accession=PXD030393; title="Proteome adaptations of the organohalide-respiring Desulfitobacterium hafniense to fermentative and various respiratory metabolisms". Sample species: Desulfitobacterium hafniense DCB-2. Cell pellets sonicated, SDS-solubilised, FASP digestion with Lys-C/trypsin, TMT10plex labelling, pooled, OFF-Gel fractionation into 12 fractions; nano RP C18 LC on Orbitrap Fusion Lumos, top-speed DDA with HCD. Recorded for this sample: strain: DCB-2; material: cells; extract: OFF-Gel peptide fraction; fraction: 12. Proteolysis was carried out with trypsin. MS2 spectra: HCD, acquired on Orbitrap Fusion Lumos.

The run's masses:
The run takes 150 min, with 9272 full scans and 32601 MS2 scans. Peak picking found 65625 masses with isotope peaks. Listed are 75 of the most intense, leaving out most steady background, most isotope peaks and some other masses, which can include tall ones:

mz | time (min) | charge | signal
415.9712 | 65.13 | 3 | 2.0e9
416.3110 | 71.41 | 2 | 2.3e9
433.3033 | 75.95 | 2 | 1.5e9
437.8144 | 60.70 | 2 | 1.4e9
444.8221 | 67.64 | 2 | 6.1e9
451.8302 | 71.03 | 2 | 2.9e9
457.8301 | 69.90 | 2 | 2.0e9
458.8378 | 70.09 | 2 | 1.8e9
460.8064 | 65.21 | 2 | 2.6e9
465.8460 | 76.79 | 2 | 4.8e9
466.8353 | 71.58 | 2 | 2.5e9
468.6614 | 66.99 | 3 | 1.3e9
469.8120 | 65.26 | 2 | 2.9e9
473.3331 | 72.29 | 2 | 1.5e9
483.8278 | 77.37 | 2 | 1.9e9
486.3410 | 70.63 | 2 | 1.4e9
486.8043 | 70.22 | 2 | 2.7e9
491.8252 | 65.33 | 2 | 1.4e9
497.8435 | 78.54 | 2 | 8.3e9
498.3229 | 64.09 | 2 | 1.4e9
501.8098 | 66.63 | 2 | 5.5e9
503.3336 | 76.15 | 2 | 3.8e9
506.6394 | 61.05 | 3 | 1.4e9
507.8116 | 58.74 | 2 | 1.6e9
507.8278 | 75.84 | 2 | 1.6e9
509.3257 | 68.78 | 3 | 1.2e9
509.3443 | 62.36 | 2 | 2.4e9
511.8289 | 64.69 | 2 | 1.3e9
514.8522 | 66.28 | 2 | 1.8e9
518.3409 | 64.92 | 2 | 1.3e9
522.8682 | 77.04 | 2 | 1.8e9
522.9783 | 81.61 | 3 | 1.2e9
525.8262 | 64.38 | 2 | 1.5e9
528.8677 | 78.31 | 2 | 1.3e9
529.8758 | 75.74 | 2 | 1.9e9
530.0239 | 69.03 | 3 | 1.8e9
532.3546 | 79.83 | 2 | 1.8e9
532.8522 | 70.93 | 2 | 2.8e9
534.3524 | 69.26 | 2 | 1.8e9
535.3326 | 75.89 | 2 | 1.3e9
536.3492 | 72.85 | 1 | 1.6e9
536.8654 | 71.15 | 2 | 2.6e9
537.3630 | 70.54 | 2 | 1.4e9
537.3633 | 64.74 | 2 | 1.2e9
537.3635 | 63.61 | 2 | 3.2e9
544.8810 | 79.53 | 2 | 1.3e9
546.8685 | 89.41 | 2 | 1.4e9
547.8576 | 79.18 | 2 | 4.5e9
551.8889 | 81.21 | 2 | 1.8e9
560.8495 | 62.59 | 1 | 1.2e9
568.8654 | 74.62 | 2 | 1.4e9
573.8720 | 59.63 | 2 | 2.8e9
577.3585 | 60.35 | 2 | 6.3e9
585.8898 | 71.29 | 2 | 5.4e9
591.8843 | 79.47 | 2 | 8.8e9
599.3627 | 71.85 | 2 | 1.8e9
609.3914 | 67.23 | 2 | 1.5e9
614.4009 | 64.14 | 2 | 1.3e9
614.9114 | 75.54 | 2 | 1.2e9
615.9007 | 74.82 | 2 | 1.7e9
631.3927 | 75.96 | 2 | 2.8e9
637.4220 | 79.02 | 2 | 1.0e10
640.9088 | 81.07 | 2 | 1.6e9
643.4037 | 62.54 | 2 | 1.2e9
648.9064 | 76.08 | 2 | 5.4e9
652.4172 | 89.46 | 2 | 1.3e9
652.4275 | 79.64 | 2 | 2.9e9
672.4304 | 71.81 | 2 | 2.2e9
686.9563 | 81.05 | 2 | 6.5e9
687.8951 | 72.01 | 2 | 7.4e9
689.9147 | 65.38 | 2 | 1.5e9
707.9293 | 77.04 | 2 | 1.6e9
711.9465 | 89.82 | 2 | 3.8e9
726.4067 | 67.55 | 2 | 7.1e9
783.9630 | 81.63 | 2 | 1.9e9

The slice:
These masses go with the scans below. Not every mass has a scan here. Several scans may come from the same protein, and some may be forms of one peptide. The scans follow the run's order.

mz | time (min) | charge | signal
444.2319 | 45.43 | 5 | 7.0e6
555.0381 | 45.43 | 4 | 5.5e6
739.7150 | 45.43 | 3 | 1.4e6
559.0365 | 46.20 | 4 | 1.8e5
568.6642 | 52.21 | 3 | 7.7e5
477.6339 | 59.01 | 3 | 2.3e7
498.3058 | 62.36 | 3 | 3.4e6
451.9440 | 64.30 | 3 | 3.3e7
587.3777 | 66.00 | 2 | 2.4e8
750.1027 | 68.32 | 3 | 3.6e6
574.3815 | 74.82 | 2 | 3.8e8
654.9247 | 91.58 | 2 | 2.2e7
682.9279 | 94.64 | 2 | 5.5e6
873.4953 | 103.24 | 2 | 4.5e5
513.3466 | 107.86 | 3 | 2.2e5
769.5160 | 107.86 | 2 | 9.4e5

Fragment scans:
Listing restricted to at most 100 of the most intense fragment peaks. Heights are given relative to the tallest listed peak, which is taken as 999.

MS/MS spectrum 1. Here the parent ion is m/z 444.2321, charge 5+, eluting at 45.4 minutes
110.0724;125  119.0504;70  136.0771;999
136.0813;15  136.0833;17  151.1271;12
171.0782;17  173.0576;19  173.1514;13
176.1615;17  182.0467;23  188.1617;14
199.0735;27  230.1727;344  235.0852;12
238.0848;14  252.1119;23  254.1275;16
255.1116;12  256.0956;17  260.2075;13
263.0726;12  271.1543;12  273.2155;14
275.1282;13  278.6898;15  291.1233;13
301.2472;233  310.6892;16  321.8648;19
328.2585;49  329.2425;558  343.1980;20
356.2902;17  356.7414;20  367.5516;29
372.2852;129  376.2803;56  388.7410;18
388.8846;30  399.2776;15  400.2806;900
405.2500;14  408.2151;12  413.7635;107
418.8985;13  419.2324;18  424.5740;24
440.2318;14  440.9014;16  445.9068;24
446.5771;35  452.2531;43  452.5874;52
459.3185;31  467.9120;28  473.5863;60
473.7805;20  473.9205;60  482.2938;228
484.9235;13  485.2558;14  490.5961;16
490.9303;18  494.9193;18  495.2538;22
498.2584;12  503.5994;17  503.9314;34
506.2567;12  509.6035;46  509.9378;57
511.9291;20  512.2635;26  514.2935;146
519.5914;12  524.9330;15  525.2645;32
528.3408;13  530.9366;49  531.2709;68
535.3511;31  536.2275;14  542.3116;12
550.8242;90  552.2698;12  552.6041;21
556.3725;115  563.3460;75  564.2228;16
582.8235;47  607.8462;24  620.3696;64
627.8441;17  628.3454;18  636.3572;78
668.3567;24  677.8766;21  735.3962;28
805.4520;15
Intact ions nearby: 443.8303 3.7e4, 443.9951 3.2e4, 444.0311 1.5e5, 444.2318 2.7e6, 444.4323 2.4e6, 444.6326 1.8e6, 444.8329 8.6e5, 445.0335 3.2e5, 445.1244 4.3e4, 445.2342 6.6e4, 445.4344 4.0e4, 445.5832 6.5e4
Interpretation: (+229.16)-VAYGDM(+15.99)GNHHNRPM(+15.99)K(+229.16)
Estimated confidence: 0.99
Source protein: Carbon monoxide dehydrogenase (Dhaf_0882, B8FX59)
Annotated peaks:
376.28: y1
310.69: y3++
388.74: y4++
514.29: y6++
343.20: y6+++
582.82: y7++
388.88: y7+++
668.36: y9++
445.91: y9+++
494.92: y10+++
552.27: y12+++
329.24: b1
400.28: b2
563.35: b3
620.37: b4
735.40: b5
459.32: y2-CH4SO
556.37: y3-CH4SO
278.69: y3-CH4SO++
356.74: y4-CH4SO++
482.29: y6-CH4SO++
550.82: y7-CH4SO++
636.36: y9-CH4SO++
301.25: a1
372.29: a2
535.35: a3
173.06: internal GD
252.11: internal NH
263.07: internal DM(+15.99)
271.15: internal NR
275.13: internal HH
408.22: internal HNR
110.07: imm H
136.08: imm Y
230.17: cleaved tag
495.25: y10+++ isotope
552.60: y12+++ isotope

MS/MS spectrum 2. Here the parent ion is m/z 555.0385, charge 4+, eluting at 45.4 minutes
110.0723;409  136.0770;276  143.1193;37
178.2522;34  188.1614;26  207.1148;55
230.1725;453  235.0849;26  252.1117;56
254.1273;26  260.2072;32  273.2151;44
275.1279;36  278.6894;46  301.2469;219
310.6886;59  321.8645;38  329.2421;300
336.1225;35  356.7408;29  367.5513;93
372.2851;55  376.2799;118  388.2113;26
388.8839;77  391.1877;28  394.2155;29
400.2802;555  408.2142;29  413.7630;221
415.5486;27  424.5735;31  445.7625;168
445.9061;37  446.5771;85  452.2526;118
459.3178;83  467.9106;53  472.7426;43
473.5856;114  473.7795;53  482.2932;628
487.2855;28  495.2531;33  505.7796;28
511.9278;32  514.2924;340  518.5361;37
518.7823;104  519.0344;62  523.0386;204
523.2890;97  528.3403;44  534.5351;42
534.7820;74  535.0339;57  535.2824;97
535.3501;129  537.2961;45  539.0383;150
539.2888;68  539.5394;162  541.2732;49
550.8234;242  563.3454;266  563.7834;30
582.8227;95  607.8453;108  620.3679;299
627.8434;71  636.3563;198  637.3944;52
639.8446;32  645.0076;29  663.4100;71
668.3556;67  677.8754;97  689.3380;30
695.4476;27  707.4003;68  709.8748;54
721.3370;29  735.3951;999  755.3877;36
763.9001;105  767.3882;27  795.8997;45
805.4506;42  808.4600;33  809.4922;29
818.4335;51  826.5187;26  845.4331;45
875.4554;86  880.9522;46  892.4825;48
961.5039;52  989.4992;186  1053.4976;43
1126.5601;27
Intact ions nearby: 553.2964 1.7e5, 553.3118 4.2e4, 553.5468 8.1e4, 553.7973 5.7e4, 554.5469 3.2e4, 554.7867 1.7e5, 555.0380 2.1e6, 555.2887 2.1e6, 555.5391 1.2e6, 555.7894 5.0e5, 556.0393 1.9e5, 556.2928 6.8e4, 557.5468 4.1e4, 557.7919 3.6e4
The same neutral mass as scan 1, at another charge and at about the same time. Shared peaks include scan 1's b5, y1, y3++, y6++, y7++, y7+++, y9++ and y9+++.
Interpretation: (+229.16)-VAYGDM(+15.99)GNHHNRPM(+15.99)K(+229.16)
Estimated confidence: 0.99
Source protein: Carbon monoxide dehydrogenase (Dhaf_0882, B8FX59)
Annotated peaks:
376.28: y1
310.69: y3++
445.76: y5++
514.29: y6++
582.82: y7++
388.88: y7+++
639.84: y8++
668.36: y9++
445.91: y9+++
329.24: b1
400.28: b2
563.35: b3
620.37: b4
735.40: b5
1053.50: b8
721.34: b11++
459.32: y2-CH4SO
278.69: y3-CH4SO++
826.52: y5-CH4SO
413.76: y5-CH4SO++
482.29: y6-CH4SO++
505.78: y6-NH3++
550.82: y7-CH4SO++
607.85: y8-CH4SO++
636.36: y9-CH4SO++
818.43: b6-CH4SO
875.46: b7-CH4SO
989.50: b8-CH4SO
1126.56: b9-CH4SO
301.25: a1
372.29: a2
535.35: a3
707.40: a5
539.04: p-CH4SO++++
252.11: internal NH
275.13: internal HH
336.12: internal YGD
408.21: internal HNR
110.07: imm H
136.08: imm Y
230.17: cleaved tag
539.29: p-CH4SO++++ isotope
539.54: p-CH4SO++++ 2nd isotope

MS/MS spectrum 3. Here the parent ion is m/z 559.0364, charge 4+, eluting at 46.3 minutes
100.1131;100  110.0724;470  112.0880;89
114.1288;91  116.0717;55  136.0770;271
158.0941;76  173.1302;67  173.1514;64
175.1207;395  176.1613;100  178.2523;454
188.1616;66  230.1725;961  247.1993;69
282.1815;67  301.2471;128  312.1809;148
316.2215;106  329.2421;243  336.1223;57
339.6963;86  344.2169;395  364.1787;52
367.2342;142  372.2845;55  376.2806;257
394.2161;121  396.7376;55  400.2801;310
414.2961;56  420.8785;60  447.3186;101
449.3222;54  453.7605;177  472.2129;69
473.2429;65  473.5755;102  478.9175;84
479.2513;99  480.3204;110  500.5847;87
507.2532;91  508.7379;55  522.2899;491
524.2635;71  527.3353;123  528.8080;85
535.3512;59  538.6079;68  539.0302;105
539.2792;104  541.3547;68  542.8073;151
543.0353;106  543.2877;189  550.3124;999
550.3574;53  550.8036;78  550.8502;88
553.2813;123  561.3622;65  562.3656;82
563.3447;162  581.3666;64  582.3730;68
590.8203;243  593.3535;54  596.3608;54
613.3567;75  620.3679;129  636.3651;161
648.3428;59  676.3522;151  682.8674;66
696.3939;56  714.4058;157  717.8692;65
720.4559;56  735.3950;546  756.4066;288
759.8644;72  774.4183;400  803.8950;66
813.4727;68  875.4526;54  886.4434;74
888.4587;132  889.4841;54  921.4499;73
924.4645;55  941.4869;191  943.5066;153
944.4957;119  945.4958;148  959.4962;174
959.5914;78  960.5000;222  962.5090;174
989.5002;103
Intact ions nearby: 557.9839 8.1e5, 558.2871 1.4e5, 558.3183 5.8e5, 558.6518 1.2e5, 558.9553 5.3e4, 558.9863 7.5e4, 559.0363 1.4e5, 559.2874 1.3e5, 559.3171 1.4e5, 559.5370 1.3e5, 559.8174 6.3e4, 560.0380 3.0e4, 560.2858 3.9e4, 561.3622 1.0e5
Compared with scan 2, this peptide measures about 15.99 Da heavier. Shared peaks include that scan's b1, b2, b3, b4, b5 and y1. Shifted by that mass, divided by the ion's charge: that scan's y5++ to 453.76, y6++ to 522.29, y7++ to 590.82, y7+++ to 394.22, y9++ to 676.35.
Interpretation: (+229.16)-VAYGDM(+15.99)GNHHNRPM(+31.99)K(+229.16)
Estimated confidence: 0.90
Source protein: Carbon monoxide dehydrogenase (Dhaf_0882, B8FX59)
Annotated peaks:
376.28: y1
636.37: y3
396.74: y4++
453.76: y5++
522.29: y6++
590.82: y7++
394.22: y7+++
676.35: y9++
329.24: b1
400.28: b2
563.34: b3
620.37: b4
735.40: b5
889.48: y5-NH3
875.45: b7-CH4SO
921.45: b7-H2O
989.50: b8-CH4SO
301.25: a1
372.28: a2
535.35: a3
543.04: p-CH4SO++++
336.12: internal YGD
110.07: imm H
112.09: imm R-NH3
136.08: imm Y
230.17: cleaved tag
543.29: p-CH4SO++++ isotope

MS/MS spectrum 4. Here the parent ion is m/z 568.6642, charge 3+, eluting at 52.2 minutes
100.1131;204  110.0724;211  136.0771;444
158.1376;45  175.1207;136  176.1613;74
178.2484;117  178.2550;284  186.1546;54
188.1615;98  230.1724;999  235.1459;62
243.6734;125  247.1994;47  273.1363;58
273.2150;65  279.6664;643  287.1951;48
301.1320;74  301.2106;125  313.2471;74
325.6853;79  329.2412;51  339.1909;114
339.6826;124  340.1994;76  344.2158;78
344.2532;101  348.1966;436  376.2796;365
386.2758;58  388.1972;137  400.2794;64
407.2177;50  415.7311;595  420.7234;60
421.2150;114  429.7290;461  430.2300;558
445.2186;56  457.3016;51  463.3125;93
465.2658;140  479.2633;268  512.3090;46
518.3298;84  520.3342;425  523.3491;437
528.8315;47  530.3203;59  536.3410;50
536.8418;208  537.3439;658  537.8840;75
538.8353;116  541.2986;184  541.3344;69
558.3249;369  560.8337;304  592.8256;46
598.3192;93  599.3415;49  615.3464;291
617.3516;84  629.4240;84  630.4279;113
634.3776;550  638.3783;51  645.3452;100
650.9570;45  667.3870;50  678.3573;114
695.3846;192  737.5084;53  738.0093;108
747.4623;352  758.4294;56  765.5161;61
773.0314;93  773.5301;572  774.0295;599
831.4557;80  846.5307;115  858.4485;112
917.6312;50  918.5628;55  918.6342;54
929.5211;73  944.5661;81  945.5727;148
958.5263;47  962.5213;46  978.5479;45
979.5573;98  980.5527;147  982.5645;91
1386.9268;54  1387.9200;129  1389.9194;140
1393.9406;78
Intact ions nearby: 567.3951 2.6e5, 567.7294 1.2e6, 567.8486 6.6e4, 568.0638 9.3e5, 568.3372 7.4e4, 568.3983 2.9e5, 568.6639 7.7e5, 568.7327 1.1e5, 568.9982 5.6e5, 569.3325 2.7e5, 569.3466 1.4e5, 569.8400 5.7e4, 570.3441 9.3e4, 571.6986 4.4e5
Interpretation: (+229.16)-RGDHYVINGSK(+229.16)
Estimated confidence: 0.99
Source protein: Acyl-CoA dehydrogenase domain protein (Dhaf_2865, B8FXG9)
Annotated peaks:
376.28: y1
463.31: y2
520.33: y3
634.38: y4
747.46: y5
846.53: y6
386.28: b1
558.32: b3
279.67: b3++
695.38: b4
348.20: b4++
858.45: b5
429.73: b5++
479.26: b6++
592.83: b8++
617.35: y4-NH3
541.30: b3-NH3
678.36: b4-NH3
339.19: b4-H2O++
339.68: b4-NH3++
420.72: b5-H2O++
421.22: b5-NH3++
667.39: a4
110.07: imm H
136.08: imm Y
230.17: cleaved tag

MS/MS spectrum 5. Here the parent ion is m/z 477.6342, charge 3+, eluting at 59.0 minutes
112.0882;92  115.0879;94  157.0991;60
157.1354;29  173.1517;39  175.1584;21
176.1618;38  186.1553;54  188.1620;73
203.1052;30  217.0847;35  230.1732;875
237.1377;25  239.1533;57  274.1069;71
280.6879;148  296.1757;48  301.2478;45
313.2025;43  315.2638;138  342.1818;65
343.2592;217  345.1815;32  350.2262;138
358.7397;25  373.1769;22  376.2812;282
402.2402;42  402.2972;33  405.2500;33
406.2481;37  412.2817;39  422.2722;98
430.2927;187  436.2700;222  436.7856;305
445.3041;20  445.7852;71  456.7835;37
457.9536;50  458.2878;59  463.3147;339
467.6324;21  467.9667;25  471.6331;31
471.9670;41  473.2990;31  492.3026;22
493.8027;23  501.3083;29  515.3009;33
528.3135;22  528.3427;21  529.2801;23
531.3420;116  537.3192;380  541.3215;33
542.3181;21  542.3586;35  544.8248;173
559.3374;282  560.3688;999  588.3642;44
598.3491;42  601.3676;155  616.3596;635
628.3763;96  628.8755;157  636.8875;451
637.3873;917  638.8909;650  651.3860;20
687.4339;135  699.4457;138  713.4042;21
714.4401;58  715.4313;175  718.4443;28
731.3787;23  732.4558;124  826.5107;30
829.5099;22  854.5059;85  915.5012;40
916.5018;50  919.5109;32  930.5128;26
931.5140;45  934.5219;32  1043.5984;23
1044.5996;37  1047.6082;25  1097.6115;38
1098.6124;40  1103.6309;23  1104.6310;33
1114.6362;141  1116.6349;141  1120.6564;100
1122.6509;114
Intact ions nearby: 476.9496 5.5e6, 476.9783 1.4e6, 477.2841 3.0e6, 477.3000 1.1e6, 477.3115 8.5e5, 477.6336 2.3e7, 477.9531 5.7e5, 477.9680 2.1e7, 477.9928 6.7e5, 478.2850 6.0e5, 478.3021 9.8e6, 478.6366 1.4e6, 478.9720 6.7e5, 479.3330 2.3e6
Interpretation: (+229.16)-LSEGVRPSK(+229.16)
Estimated confidence: 0.99
Source protein: Glycosyl transferase group 1 (Dhaf_4499, B8FWK2)
Annotated peaks:
376.28: y1
463.31: y2
560.37: y3
280.69: y3++
358.74: y4++
436.79: y6++
501.31: y7++
544.82: y8++
343.26: b1
430.29: b2
559.34: b3
616.36: b4
715.43: b5
436.27: b6++
528.31: b8++
445.30: y2-H2O
542.36: y3-H2O
699.45: y4-NH3
350.23: y4-NH3++
492.30: y7-H2O++
412.28: b2-H2O
541.32: b3-H2O
598.35: b4-H2O
854.51: b6-NH3
315.26: a1
402.30: a2
531.34: a3
588.36: a4
687.43: a5
471.63: p-H2O+++
157.10: internal GV
217.08: internal SE
274.11: internal SEG
313.20: internal GVR
373.18: internal SEGV
112.09: imm R-NH3
230.17: cleaved tag
471.97: p-H2O+++ isotope

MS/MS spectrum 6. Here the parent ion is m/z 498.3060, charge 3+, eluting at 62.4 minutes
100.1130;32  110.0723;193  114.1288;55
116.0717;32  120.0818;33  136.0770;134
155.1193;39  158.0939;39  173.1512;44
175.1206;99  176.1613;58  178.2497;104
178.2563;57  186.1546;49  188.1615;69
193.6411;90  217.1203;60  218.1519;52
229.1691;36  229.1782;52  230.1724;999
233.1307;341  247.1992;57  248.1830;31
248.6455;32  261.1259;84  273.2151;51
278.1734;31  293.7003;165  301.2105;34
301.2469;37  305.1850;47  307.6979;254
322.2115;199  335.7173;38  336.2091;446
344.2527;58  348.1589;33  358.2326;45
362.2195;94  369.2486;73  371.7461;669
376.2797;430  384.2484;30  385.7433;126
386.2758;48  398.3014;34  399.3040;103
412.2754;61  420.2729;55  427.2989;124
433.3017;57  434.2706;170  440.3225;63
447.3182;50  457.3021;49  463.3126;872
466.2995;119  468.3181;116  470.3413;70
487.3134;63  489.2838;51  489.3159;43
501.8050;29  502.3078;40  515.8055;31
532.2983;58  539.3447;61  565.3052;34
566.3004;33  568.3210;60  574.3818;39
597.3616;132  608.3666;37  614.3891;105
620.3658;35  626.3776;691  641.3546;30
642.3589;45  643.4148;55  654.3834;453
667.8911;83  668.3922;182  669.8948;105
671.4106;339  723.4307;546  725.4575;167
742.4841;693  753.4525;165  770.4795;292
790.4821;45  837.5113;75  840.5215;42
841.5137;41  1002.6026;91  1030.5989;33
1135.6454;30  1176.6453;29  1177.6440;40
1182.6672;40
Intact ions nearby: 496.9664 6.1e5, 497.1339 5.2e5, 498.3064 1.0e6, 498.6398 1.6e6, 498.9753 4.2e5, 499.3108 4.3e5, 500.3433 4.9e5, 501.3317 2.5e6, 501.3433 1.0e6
Interpretation: (+229.16)-RVEGVPYSK(+229.16)
Estimated confidence: 0.99
Source protein: Acyl-CoA dehydrogenase domain protein (Dhaf_2865, B8FXG9)
Annotated peaks:
376.28: y1
463.31: y2
626.38: y3
723.43: y4
362.22: y4++
386.28: b1
193.64: b1++
614.39: b3
307.70: b3++
671.41: b4
336.21: b4++
770.48: b5
385.74: b5++
434.27: b6++
1030.60: b7
515.81: b7++
608.37: y3-H2O
468.32: b2-NH3
597.36: b3-NH3
654.38: b4-NH3
753.45: b5-NH3
643.41: a4
742.48: a5
1002.60: a7
233.13: internal PY-CO
261.13: internal PY
348.16: internal PYS
136.08: imm Y
230.17: cleaved tag

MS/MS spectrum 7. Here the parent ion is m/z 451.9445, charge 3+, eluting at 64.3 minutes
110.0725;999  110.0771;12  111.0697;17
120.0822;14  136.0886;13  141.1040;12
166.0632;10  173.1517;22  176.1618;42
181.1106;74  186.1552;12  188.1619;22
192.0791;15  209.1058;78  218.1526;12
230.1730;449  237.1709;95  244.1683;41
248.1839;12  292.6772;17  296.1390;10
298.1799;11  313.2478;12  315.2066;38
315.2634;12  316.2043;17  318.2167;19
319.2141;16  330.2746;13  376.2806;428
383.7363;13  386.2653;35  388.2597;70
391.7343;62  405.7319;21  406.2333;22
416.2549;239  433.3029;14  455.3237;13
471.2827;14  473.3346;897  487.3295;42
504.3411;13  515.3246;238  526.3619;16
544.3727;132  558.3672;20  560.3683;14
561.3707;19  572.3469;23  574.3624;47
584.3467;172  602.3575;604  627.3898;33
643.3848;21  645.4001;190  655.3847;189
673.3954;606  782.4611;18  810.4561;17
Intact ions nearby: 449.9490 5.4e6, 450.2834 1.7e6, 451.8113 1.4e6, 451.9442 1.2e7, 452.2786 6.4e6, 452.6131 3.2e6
Interpretation: (+229.16)-WVSAHAPK(+229.16)
Estimated confidence: 0.99
Source protein: Carbon monoxide dehydrogenase (Dhaf_0882, B8FX59)
Annotated peaks:
376.28: y1
473.33: y2
237.17: y2++
544.37: y3
416.25: b1
515.32: b2
602.36: b3
673.40: b4
810.46: b5
405.73: b5++
455.32: y2-H2O
526.36: y3-H2O
584.35: b3-H2O
655.38: b4-H2O
388.26: a1
487.33: a2
574.36: a3
645.40: a4
782.46: a5
181.11: internal AH-CO
209.11: internal AH
296.14: internal SAH
110.07: imm H
230.17: cleaved tag

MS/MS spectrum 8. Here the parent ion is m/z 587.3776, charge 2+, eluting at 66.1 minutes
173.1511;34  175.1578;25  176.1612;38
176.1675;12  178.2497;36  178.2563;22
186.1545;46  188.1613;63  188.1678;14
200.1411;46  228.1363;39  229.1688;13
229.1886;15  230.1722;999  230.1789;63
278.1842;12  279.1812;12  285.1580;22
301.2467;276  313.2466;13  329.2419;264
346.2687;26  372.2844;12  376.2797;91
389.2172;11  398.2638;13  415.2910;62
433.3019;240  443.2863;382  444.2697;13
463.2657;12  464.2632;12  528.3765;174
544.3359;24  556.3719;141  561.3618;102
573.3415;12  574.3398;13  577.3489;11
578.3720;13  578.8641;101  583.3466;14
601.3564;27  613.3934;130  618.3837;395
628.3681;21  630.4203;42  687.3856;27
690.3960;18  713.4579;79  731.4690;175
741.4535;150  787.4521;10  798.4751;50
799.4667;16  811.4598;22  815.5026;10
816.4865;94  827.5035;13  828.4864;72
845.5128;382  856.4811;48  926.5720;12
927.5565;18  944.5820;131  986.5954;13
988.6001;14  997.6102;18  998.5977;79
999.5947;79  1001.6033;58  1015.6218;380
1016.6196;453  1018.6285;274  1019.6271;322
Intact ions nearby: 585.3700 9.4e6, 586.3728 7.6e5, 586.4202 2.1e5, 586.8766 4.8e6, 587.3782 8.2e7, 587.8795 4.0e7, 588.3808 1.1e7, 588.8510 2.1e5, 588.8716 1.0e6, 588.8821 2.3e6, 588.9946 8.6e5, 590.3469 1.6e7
Interpretation: (+229.16)-VNLGQGK(+229.16)
Estimated confidence: 0.99
Source protein: Arginine--tRNA ligase (argS, B8FZ89)
Annotated peaks:
376.28: y1
433.30: y2
561.36: y3
618.38: y4
731.47: y5
845.51: y6
329.24: b1
443.29: b2
556.37: b3
613.39: b4
741.45: b5
798.48: b6
544.34: y3-NH3
601.36: y4-NH3
828.49: y6-NH3
301.25: a1
415.29: a2
528.38: a3
713.46: a5
578.37: p-H2O++
578.86: p-NH3++
200.14: internal NL-CO
228.14: internal NL
285.16: internal NLG
230.17: cleaved tag

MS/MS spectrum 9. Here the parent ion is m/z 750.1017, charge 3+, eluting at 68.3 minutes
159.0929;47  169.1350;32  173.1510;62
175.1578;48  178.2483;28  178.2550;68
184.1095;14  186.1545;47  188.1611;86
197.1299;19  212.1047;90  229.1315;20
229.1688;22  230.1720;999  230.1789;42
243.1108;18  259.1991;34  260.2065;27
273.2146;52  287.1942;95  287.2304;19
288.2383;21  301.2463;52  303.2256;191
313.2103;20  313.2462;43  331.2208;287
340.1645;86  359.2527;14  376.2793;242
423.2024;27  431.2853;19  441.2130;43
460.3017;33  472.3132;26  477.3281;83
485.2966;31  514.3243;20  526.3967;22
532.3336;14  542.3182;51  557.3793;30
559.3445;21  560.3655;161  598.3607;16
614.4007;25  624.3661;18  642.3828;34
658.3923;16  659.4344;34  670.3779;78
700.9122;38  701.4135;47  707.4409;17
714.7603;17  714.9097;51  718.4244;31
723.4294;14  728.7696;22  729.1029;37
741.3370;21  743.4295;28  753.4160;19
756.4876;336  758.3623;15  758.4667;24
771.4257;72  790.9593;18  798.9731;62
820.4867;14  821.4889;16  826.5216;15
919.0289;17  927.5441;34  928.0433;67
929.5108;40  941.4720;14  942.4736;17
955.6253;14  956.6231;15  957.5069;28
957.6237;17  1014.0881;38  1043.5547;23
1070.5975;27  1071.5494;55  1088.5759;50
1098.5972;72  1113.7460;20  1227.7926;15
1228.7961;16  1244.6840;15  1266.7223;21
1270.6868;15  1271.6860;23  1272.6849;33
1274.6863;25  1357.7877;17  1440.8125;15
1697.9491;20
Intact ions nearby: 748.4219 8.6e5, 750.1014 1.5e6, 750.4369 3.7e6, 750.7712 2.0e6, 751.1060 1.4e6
Interpretation: (+229.16)-TPNQTWNK(+229.16)PVM(+15.99)TK(+229.16)
Estimated confidence: 0.99
Source protein: Sigma54 specific transcriptional regulator, Fis family (Dhaf_1900, B8FQQ1)
Annotated peaks:
376.28: y1
477.33: y2
624.37: y3
723.43: y4
820.49: y5
331.22: b1
542.32: b3
670.38: b4
771.43: b5
957.51: b6
1071.55: b7
714.91: b8++
359.25: y1-NH3
460.30: y2-NH3
560.37: y3-CH4SO
659.43: y4-CH4SO
756.49: y5-CH4SO
1113.75: y6-CH4SO
1227.79: y7-CH4SO
753.42: b5-H2O
303.23: a1
514.32: a3
642.38: a4
743.43: a5
929.51: a6
1043.55: a7
728.77: p-CH4SO+++
340.16: internal PNQ
441.21: internal PNQT
658.39: internal WNK(+229.16)
741.34: internal PNQTWN
159.09: imm W
230.17: cleaved tag
729.10: p-CH4SO+++ isotope
1228.80: y7-CH4SO isotope

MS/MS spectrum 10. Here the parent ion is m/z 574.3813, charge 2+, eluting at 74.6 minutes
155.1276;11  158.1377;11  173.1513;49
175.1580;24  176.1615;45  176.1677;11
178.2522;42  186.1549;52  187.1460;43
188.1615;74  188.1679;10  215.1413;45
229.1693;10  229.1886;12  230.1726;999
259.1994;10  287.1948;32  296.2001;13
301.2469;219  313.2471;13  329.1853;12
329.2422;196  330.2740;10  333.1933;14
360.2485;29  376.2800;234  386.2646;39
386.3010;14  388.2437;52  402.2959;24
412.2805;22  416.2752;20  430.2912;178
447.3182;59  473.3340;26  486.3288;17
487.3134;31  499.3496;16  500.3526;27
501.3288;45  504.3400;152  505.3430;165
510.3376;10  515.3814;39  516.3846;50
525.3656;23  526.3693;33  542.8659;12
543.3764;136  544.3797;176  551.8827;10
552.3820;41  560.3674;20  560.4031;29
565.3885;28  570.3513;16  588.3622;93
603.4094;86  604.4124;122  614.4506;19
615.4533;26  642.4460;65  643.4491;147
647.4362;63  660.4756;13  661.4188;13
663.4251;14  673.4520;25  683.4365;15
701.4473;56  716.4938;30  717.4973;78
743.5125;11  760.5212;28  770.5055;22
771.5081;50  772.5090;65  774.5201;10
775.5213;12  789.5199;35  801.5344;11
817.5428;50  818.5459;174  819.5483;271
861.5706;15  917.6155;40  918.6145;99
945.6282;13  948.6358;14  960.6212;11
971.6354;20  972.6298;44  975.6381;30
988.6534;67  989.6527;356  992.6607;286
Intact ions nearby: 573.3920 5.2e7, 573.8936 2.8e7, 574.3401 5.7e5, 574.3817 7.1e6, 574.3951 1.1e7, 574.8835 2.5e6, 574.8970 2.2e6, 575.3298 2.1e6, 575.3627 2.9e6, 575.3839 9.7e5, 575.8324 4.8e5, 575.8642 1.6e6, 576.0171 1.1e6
Interpretation: (+229.16)-GTLSLAK(+229.16)
Estimated confidence: 0.99
Source protein: Sigma54 specific transcriptional regulator, Fis family (Dhaf_1900, B8FQQ1)
Annotated peaks:
376.28: y1
447.32: y2
560.40: y3
647.44: y4
760.52: y5
861.57: y6
287.19: b1
388.24: b2
501.33: b3
588.36: b4
701.45: b5
430.29: y2-NH3
543.38: y3-NH3
570.35: b4-H2O
683.44: b5-H2O
259.20: a1
360.25: a2
473.33: a3
560.37: a4
673.45: a5
230.17: cleaved tag

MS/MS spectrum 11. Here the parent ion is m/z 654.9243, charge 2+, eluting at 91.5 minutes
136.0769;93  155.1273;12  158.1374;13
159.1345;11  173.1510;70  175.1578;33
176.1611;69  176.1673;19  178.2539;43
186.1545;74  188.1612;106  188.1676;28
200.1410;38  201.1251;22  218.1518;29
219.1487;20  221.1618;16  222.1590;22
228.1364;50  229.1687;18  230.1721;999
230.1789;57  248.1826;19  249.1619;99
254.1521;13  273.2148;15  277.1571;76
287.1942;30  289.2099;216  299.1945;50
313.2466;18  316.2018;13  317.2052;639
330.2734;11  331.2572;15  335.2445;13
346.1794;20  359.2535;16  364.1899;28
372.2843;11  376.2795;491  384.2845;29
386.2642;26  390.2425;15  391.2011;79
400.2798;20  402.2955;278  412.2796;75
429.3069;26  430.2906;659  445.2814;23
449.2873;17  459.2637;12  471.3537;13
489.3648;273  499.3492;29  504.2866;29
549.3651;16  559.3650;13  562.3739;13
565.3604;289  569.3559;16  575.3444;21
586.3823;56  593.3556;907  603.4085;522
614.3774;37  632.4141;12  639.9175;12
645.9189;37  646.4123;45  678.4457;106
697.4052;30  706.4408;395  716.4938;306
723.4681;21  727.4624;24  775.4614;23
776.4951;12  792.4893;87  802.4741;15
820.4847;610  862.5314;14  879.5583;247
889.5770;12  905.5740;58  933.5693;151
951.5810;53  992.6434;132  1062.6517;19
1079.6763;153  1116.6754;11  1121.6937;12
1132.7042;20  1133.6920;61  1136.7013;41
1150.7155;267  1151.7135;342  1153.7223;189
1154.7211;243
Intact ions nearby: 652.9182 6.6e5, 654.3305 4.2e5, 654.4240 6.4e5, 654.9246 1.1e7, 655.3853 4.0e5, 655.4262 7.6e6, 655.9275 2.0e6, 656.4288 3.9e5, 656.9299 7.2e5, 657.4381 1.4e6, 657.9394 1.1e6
Interpretation: (+229.16)-SLYINIK(+229.16)
Estimated confidence: 0.99
Source protein: Arginine--tRNA ligase (argS, B8FZ89)
Annotated peaks:
376.28: y1
489.36: y2
603.41: y3
716.49: y4
879.56: y5
992.64: y6
317.21: b1
430.29: b2
593.36: b3
706.44: b4
820.48: b5
933.57: b6
359.25: y1-NH3
471.35: y2-H2O
586.38: y3-NH3
862.53: y5-NH3
412.28: b2-H2O
575.34: b3-H2O
802.47: b5-H2O
289.21: a1
402.30: a2
565.36: a3
678.45: a4
792.49: a5
905.57: a6
645.92: p-H2O++
646.41: p-NH3++
200.14: internal IN-CO
228.14: internal IN
249.16: internal LY-CO
277.16: internal LY
390.24: internal LYI
391.20: internal YIN
504.29: internal LYIN
136.08: imm Y
230.17: cleaved tag

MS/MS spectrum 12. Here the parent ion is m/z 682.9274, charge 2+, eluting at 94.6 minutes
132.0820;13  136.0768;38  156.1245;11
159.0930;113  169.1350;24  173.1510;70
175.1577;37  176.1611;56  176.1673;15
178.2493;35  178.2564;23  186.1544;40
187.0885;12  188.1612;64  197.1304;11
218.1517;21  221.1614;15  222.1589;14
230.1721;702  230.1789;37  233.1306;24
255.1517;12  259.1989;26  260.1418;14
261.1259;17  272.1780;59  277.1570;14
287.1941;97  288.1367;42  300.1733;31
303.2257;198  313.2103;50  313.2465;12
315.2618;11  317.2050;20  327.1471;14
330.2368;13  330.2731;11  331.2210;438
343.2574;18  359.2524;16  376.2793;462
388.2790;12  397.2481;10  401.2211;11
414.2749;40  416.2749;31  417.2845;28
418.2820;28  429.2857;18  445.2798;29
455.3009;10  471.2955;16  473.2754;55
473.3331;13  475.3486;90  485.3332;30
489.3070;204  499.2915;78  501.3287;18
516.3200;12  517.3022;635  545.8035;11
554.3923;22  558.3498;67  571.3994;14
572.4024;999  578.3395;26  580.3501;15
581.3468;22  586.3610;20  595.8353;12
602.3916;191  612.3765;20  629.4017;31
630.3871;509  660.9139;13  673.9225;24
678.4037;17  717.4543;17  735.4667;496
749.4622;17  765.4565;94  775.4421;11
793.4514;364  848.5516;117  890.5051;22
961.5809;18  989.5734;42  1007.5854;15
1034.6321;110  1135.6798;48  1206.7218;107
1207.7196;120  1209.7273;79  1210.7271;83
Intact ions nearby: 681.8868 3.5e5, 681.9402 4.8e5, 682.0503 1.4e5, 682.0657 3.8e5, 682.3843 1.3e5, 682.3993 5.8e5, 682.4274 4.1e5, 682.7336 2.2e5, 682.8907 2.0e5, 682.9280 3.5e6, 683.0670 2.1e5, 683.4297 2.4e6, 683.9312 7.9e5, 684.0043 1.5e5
Interpretation: (+229.16)-TWIYPVK(+229.16)
Estimated confidence: 0.99
Source protein: Glycosyl transferase group 1 (Dhaf_4499, B8FWK2)
Annotated peaks:
376.28: y1
475.35: y2
572.40: y3
735.47: y4
848.55: y5
1034.63: y6
331.22: b1
517.30: b2
630.39: b3
793.45: b4
890.51: b5
989.57: b6
359.25: y1-NH3
554.39: y3-H2O
717.45: y4-H2O
499.29: b2-H2O
612.38: b3-H2O
775.44: b4-H2O
303.23: a1
489.31: a2
602.39: a3
765.46: a4
961.58: a6
673.92: p-H2O++
169.14: internal PV-CO
197.13: internal PV
233.13: internal YP-CO
261.13: internal YP
272.18: internal WI-CO
277.16: internal IY
300.17: internal WI
136.08: imm Y
159.09: imm W
230.17: cleaved tag

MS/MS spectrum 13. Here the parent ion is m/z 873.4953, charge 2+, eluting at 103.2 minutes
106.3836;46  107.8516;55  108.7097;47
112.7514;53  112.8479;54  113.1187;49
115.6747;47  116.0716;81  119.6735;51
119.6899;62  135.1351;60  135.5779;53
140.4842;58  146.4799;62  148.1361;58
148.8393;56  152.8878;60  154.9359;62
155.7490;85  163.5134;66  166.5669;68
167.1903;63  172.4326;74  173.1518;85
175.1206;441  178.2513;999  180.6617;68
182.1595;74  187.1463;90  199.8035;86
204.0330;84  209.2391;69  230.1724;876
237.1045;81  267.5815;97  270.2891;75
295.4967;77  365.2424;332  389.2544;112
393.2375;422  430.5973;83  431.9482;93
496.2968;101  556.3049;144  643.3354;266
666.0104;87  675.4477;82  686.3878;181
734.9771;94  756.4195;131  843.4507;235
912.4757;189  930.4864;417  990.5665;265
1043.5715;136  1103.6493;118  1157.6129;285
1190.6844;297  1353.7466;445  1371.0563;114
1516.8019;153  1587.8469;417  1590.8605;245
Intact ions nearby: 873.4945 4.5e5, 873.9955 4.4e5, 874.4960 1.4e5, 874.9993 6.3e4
Interpretation: (+229.16)-YYSLSSINLSTLR
Estimated confidence: 0.99
Source protein: Glycosyl transferase group 1 (Dhaf_4499, B8FWK2)
Annotated peaks:
175.12: y1
389.25: y3
990.57: y9
1103.65: y10
1190.68: y11
1353.75: y12
393.24: b1
556.30: b2
643.34: b3
756.42: b4
843.45: b5
930.49: b6
1043.57: b7
1157.61: b8
686.39: y6-NH3
912.48: b6-H2O
365.24: a1
230.17: cleaved tag

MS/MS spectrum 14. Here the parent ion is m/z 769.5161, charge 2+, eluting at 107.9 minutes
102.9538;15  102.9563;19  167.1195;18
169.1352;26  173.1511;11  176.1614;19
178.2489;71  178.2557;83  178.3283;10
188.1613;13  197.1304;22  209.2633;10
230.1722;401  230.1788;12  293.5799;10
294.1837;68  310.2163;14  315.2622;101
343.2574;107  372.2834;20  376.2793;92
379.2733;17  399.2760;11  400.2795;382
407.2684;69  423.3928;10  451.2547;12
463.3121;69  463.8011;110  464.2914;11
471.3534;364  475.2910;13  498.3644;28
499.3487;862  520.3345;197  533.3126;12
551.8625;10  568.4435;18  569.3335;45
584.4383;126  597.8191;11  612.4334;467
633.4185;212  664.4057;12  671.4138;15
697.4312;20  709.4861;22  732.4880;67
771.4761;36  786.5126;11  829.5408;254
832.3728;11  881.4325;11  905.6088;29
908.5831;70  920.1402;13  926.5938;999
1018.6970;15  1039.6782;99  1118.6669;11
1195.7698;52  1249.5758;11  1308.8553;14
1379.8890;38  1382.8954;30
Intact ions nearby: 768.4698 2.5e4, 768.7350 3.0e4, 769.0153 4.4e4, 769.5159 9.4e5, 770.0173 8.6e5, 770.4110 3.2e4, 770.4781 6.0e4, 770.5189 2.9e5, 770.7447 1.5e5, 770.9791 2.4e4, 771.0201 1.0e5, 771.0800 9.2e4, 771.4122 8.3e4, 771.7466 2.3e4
Interpretation: (+229.16)-LGVIPPVLGSK(+229.16)
Estimated confidence: 0.99
Source protein: Carbon monoxide dehydrogenase (Dhaf_0882, B8FX59)
Annotated peaks:
376.28: y1
463.31: y2
520.33: y3
633.42: y4
732.49: y5
829.54: y6
926.59: y7
463.80: y7++
1039.68: y8
1195.77: y10
343.26: b1
400.28: b2
499.35: b3
612.43: b4
709.49: b5
905.61: b7
1018.70: b8
908.58: y7-H2O
315.26: a1
372.28: a2
471.35: a3
584.44: a4
169.14: internal PV-CO
197.13: internal PV
294.18: internal PPV
310.22: internal VIP
407.27: internal VIPP
464.29: internal PPVLG
230.17: cleaved tag

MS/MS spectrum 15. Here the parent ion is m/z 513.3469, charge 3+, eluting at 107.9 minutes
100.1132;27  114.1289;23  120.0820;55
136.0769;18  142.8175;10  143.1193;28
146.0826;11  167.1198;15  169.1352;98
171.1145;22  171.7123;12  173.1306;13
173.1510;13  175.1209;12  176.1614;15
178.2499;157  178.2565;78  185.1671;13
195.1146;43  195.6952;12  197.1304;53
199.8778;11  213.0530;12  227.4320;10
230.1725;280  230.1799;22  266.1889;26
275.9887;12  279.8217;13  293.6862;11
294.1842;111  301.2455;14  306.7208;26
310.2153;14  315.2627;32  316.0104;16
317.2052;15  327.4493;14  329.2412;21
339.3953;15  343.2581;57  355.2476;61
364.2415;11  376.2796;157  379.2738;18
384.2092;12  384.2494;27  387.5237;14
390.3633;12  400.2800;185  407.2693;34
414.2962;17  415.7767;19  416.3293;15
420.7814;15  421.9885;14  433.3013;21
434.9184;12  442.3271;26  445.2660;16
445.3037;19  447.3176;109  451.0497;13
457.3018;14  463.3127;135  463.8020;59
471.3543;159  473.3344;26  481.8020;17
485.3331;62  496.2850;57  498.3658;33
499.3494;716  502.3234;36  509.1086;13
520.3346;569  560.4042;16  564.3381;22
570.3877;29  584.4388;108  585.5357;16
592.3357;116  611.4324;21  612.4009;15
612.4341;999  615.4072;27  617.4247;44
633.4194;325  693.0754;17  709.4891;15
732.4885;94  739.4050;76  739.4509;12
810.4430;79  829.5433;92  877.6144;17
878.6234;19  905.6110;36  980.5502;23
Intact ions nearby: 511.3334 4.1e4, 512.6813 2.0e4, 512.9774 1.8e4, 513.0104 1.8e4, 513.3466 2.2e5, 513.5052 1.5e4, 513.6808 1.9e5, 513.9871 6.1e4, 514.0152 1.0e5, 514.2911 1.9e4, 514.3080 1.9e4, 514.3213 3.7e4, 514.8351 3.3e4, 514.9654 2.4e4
Same neutral mass as scan 14, at another charge and at about the same time. Recurring here: that scan's b7, y1, y2, y3, y4, y5, y6 and y7++.
Interpretation: (+229.16)-LGVIPPVLGSK(+229.16)
Estimated confidence: 0.99
Source protein: Carbon monoxide dehydrogenase (Dhaf_0882, B8FX59)
Annotated peaks:
376.28: y1
463.31: y2
520.33: y3
633.42: y4
732.49: y5
829.54: y6
463.80: y7++
343.26: b1
400.28: b2
499.35: b3
612.43: b4
709.49: b5
905.61: b7
445.30: y2-H2O
502.32: y3-H2O
615.41: y4-H2O
315.26: a1
471.35: a3
584.44: a4
877.61: a7
143.12: internal LG-CO
167.12: internal PP-CO
169.14: internal PV-CO
171.11: internal LG
195.11: internal PP
197.13: internal PV
294.18: internal PPV
310.22: internal VIP
407.27: internal VIPP
230.17: cleaved tag
878.62: a7 isotope

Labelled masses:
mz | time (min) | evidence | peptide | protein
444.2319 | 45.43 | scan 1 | (+229.16)-VAYGDM(+15.99)GNHHNRPM(+15.99)K(+229.16) | Carbon monoxide dehydrogenase (B8FX59)
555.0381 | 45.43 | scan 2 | (+229.16)-VAYGDM(+15.99)GNHHNRPM(+15.99)K(+229.16) | Carbon monoxide dehydrogenase (B8FX59)
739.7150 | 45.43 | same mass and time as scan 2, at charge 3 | (+229.16)-VAYGDM(+15.99)GNHHNRPM(+15.99)K(+229.16) | Carbon monoxide dehydrogenase (B8FX59)
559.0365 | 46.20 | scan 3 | (+229.16)-VAYGDM(+15.99)GNHHNRPM(+31.99)K(+229.16) | Carbon monoxide dehydrogenase (B8FX59)
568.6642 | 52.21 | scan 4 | (+229.16)-RGDHYVINGSK(+229.16) | Acyl-CoA dehydrogenase domain protein (B8FXG9)
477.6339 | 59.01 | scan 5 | (+229.16)-LSEGVRPSK(+229.16) | Glycosyl transferase group 1 (B8FWK2)
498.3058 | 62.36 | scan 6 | (+229.16)-RVEGVPYSK(+229.16) | Acyl-CoA dehydrogenase domain protein (B8FXG9)
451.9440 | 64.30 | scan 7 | (+229.16)-WVSAHAPK(+229.16) | Carbon monoxide dehydrogenase (B8FX59)
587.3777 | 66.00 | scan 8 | (+229.16)-VNLGQGK(+229.16) | argS
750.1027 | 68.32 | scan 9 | (+229.16)-TPNQTWNK(+229.16)PVM(+15.99)TK(+229.16) | Sigma54 specific transcriptional regulator, Fis family (B8FQQ1)
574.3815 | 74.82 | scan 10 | (+229.16)-GTLSLAK(+229.16) | Sigma54 specific transcriptional regulator, Fis family (B8FQQ1)
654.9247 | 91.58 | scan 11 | (+229.16)-SLYINIK(+229.16) | argS
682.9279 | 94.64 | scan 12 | (+229.16)-TWIYPVK(+229.16) | Glycosyl transferase group 1 (B8FWK2)
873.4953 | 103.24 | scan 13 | (+229.16)-YYSLSSINLSTLR | Glycosyl transferase group 1 (B8FWK2)
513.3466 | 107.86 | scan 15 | (+229.16)-LGVIPPVLGSK(+229.16) | Carbon monoxide dehydrogenase (B8FX59)
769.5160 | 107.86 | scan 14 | (+229.16)-LGVIPPVLGSK(+229.16) | Carbon monoxide dehydrogenase (B8FX59)

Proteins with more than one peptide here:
- Scans 1, 2, 3, 7, 14 and 15: 3 peptides of Carbon monoxide dehydrogenase (Dhaf_0882, B8FX59). These scans cover residues 146-168 and 579-589 of its 635 residues.
- Scans 4 and 6: 2 peptides of Acyl-CoA dehydrogenase domain protein (Dhaf_2865, B8FXG9). These scans cover residues 144-154 and 306-314 of its 389 residues.
- Scans 5, 12 and 13: 3 peptides of Glycosyl transferase group 1 (Dhaf_4499, B8FWK2). These scans cover residues 71-77, 295-307 and 311-319 of its 408 residues.
- Scans 8 and 11: 2 peptides of Arginine--tRNA ligase (argS, B8FZ89). These scans cover residues 2-8 and 120-126 of its 561 residues.
- Scans 9 and 10: 2 peptides of Sigma54 specific transcriptional regulator, Fis family (Dhaf_1900, B8FQQ1). These scans cover residues 11-23 and 409-415 of its 717 residues.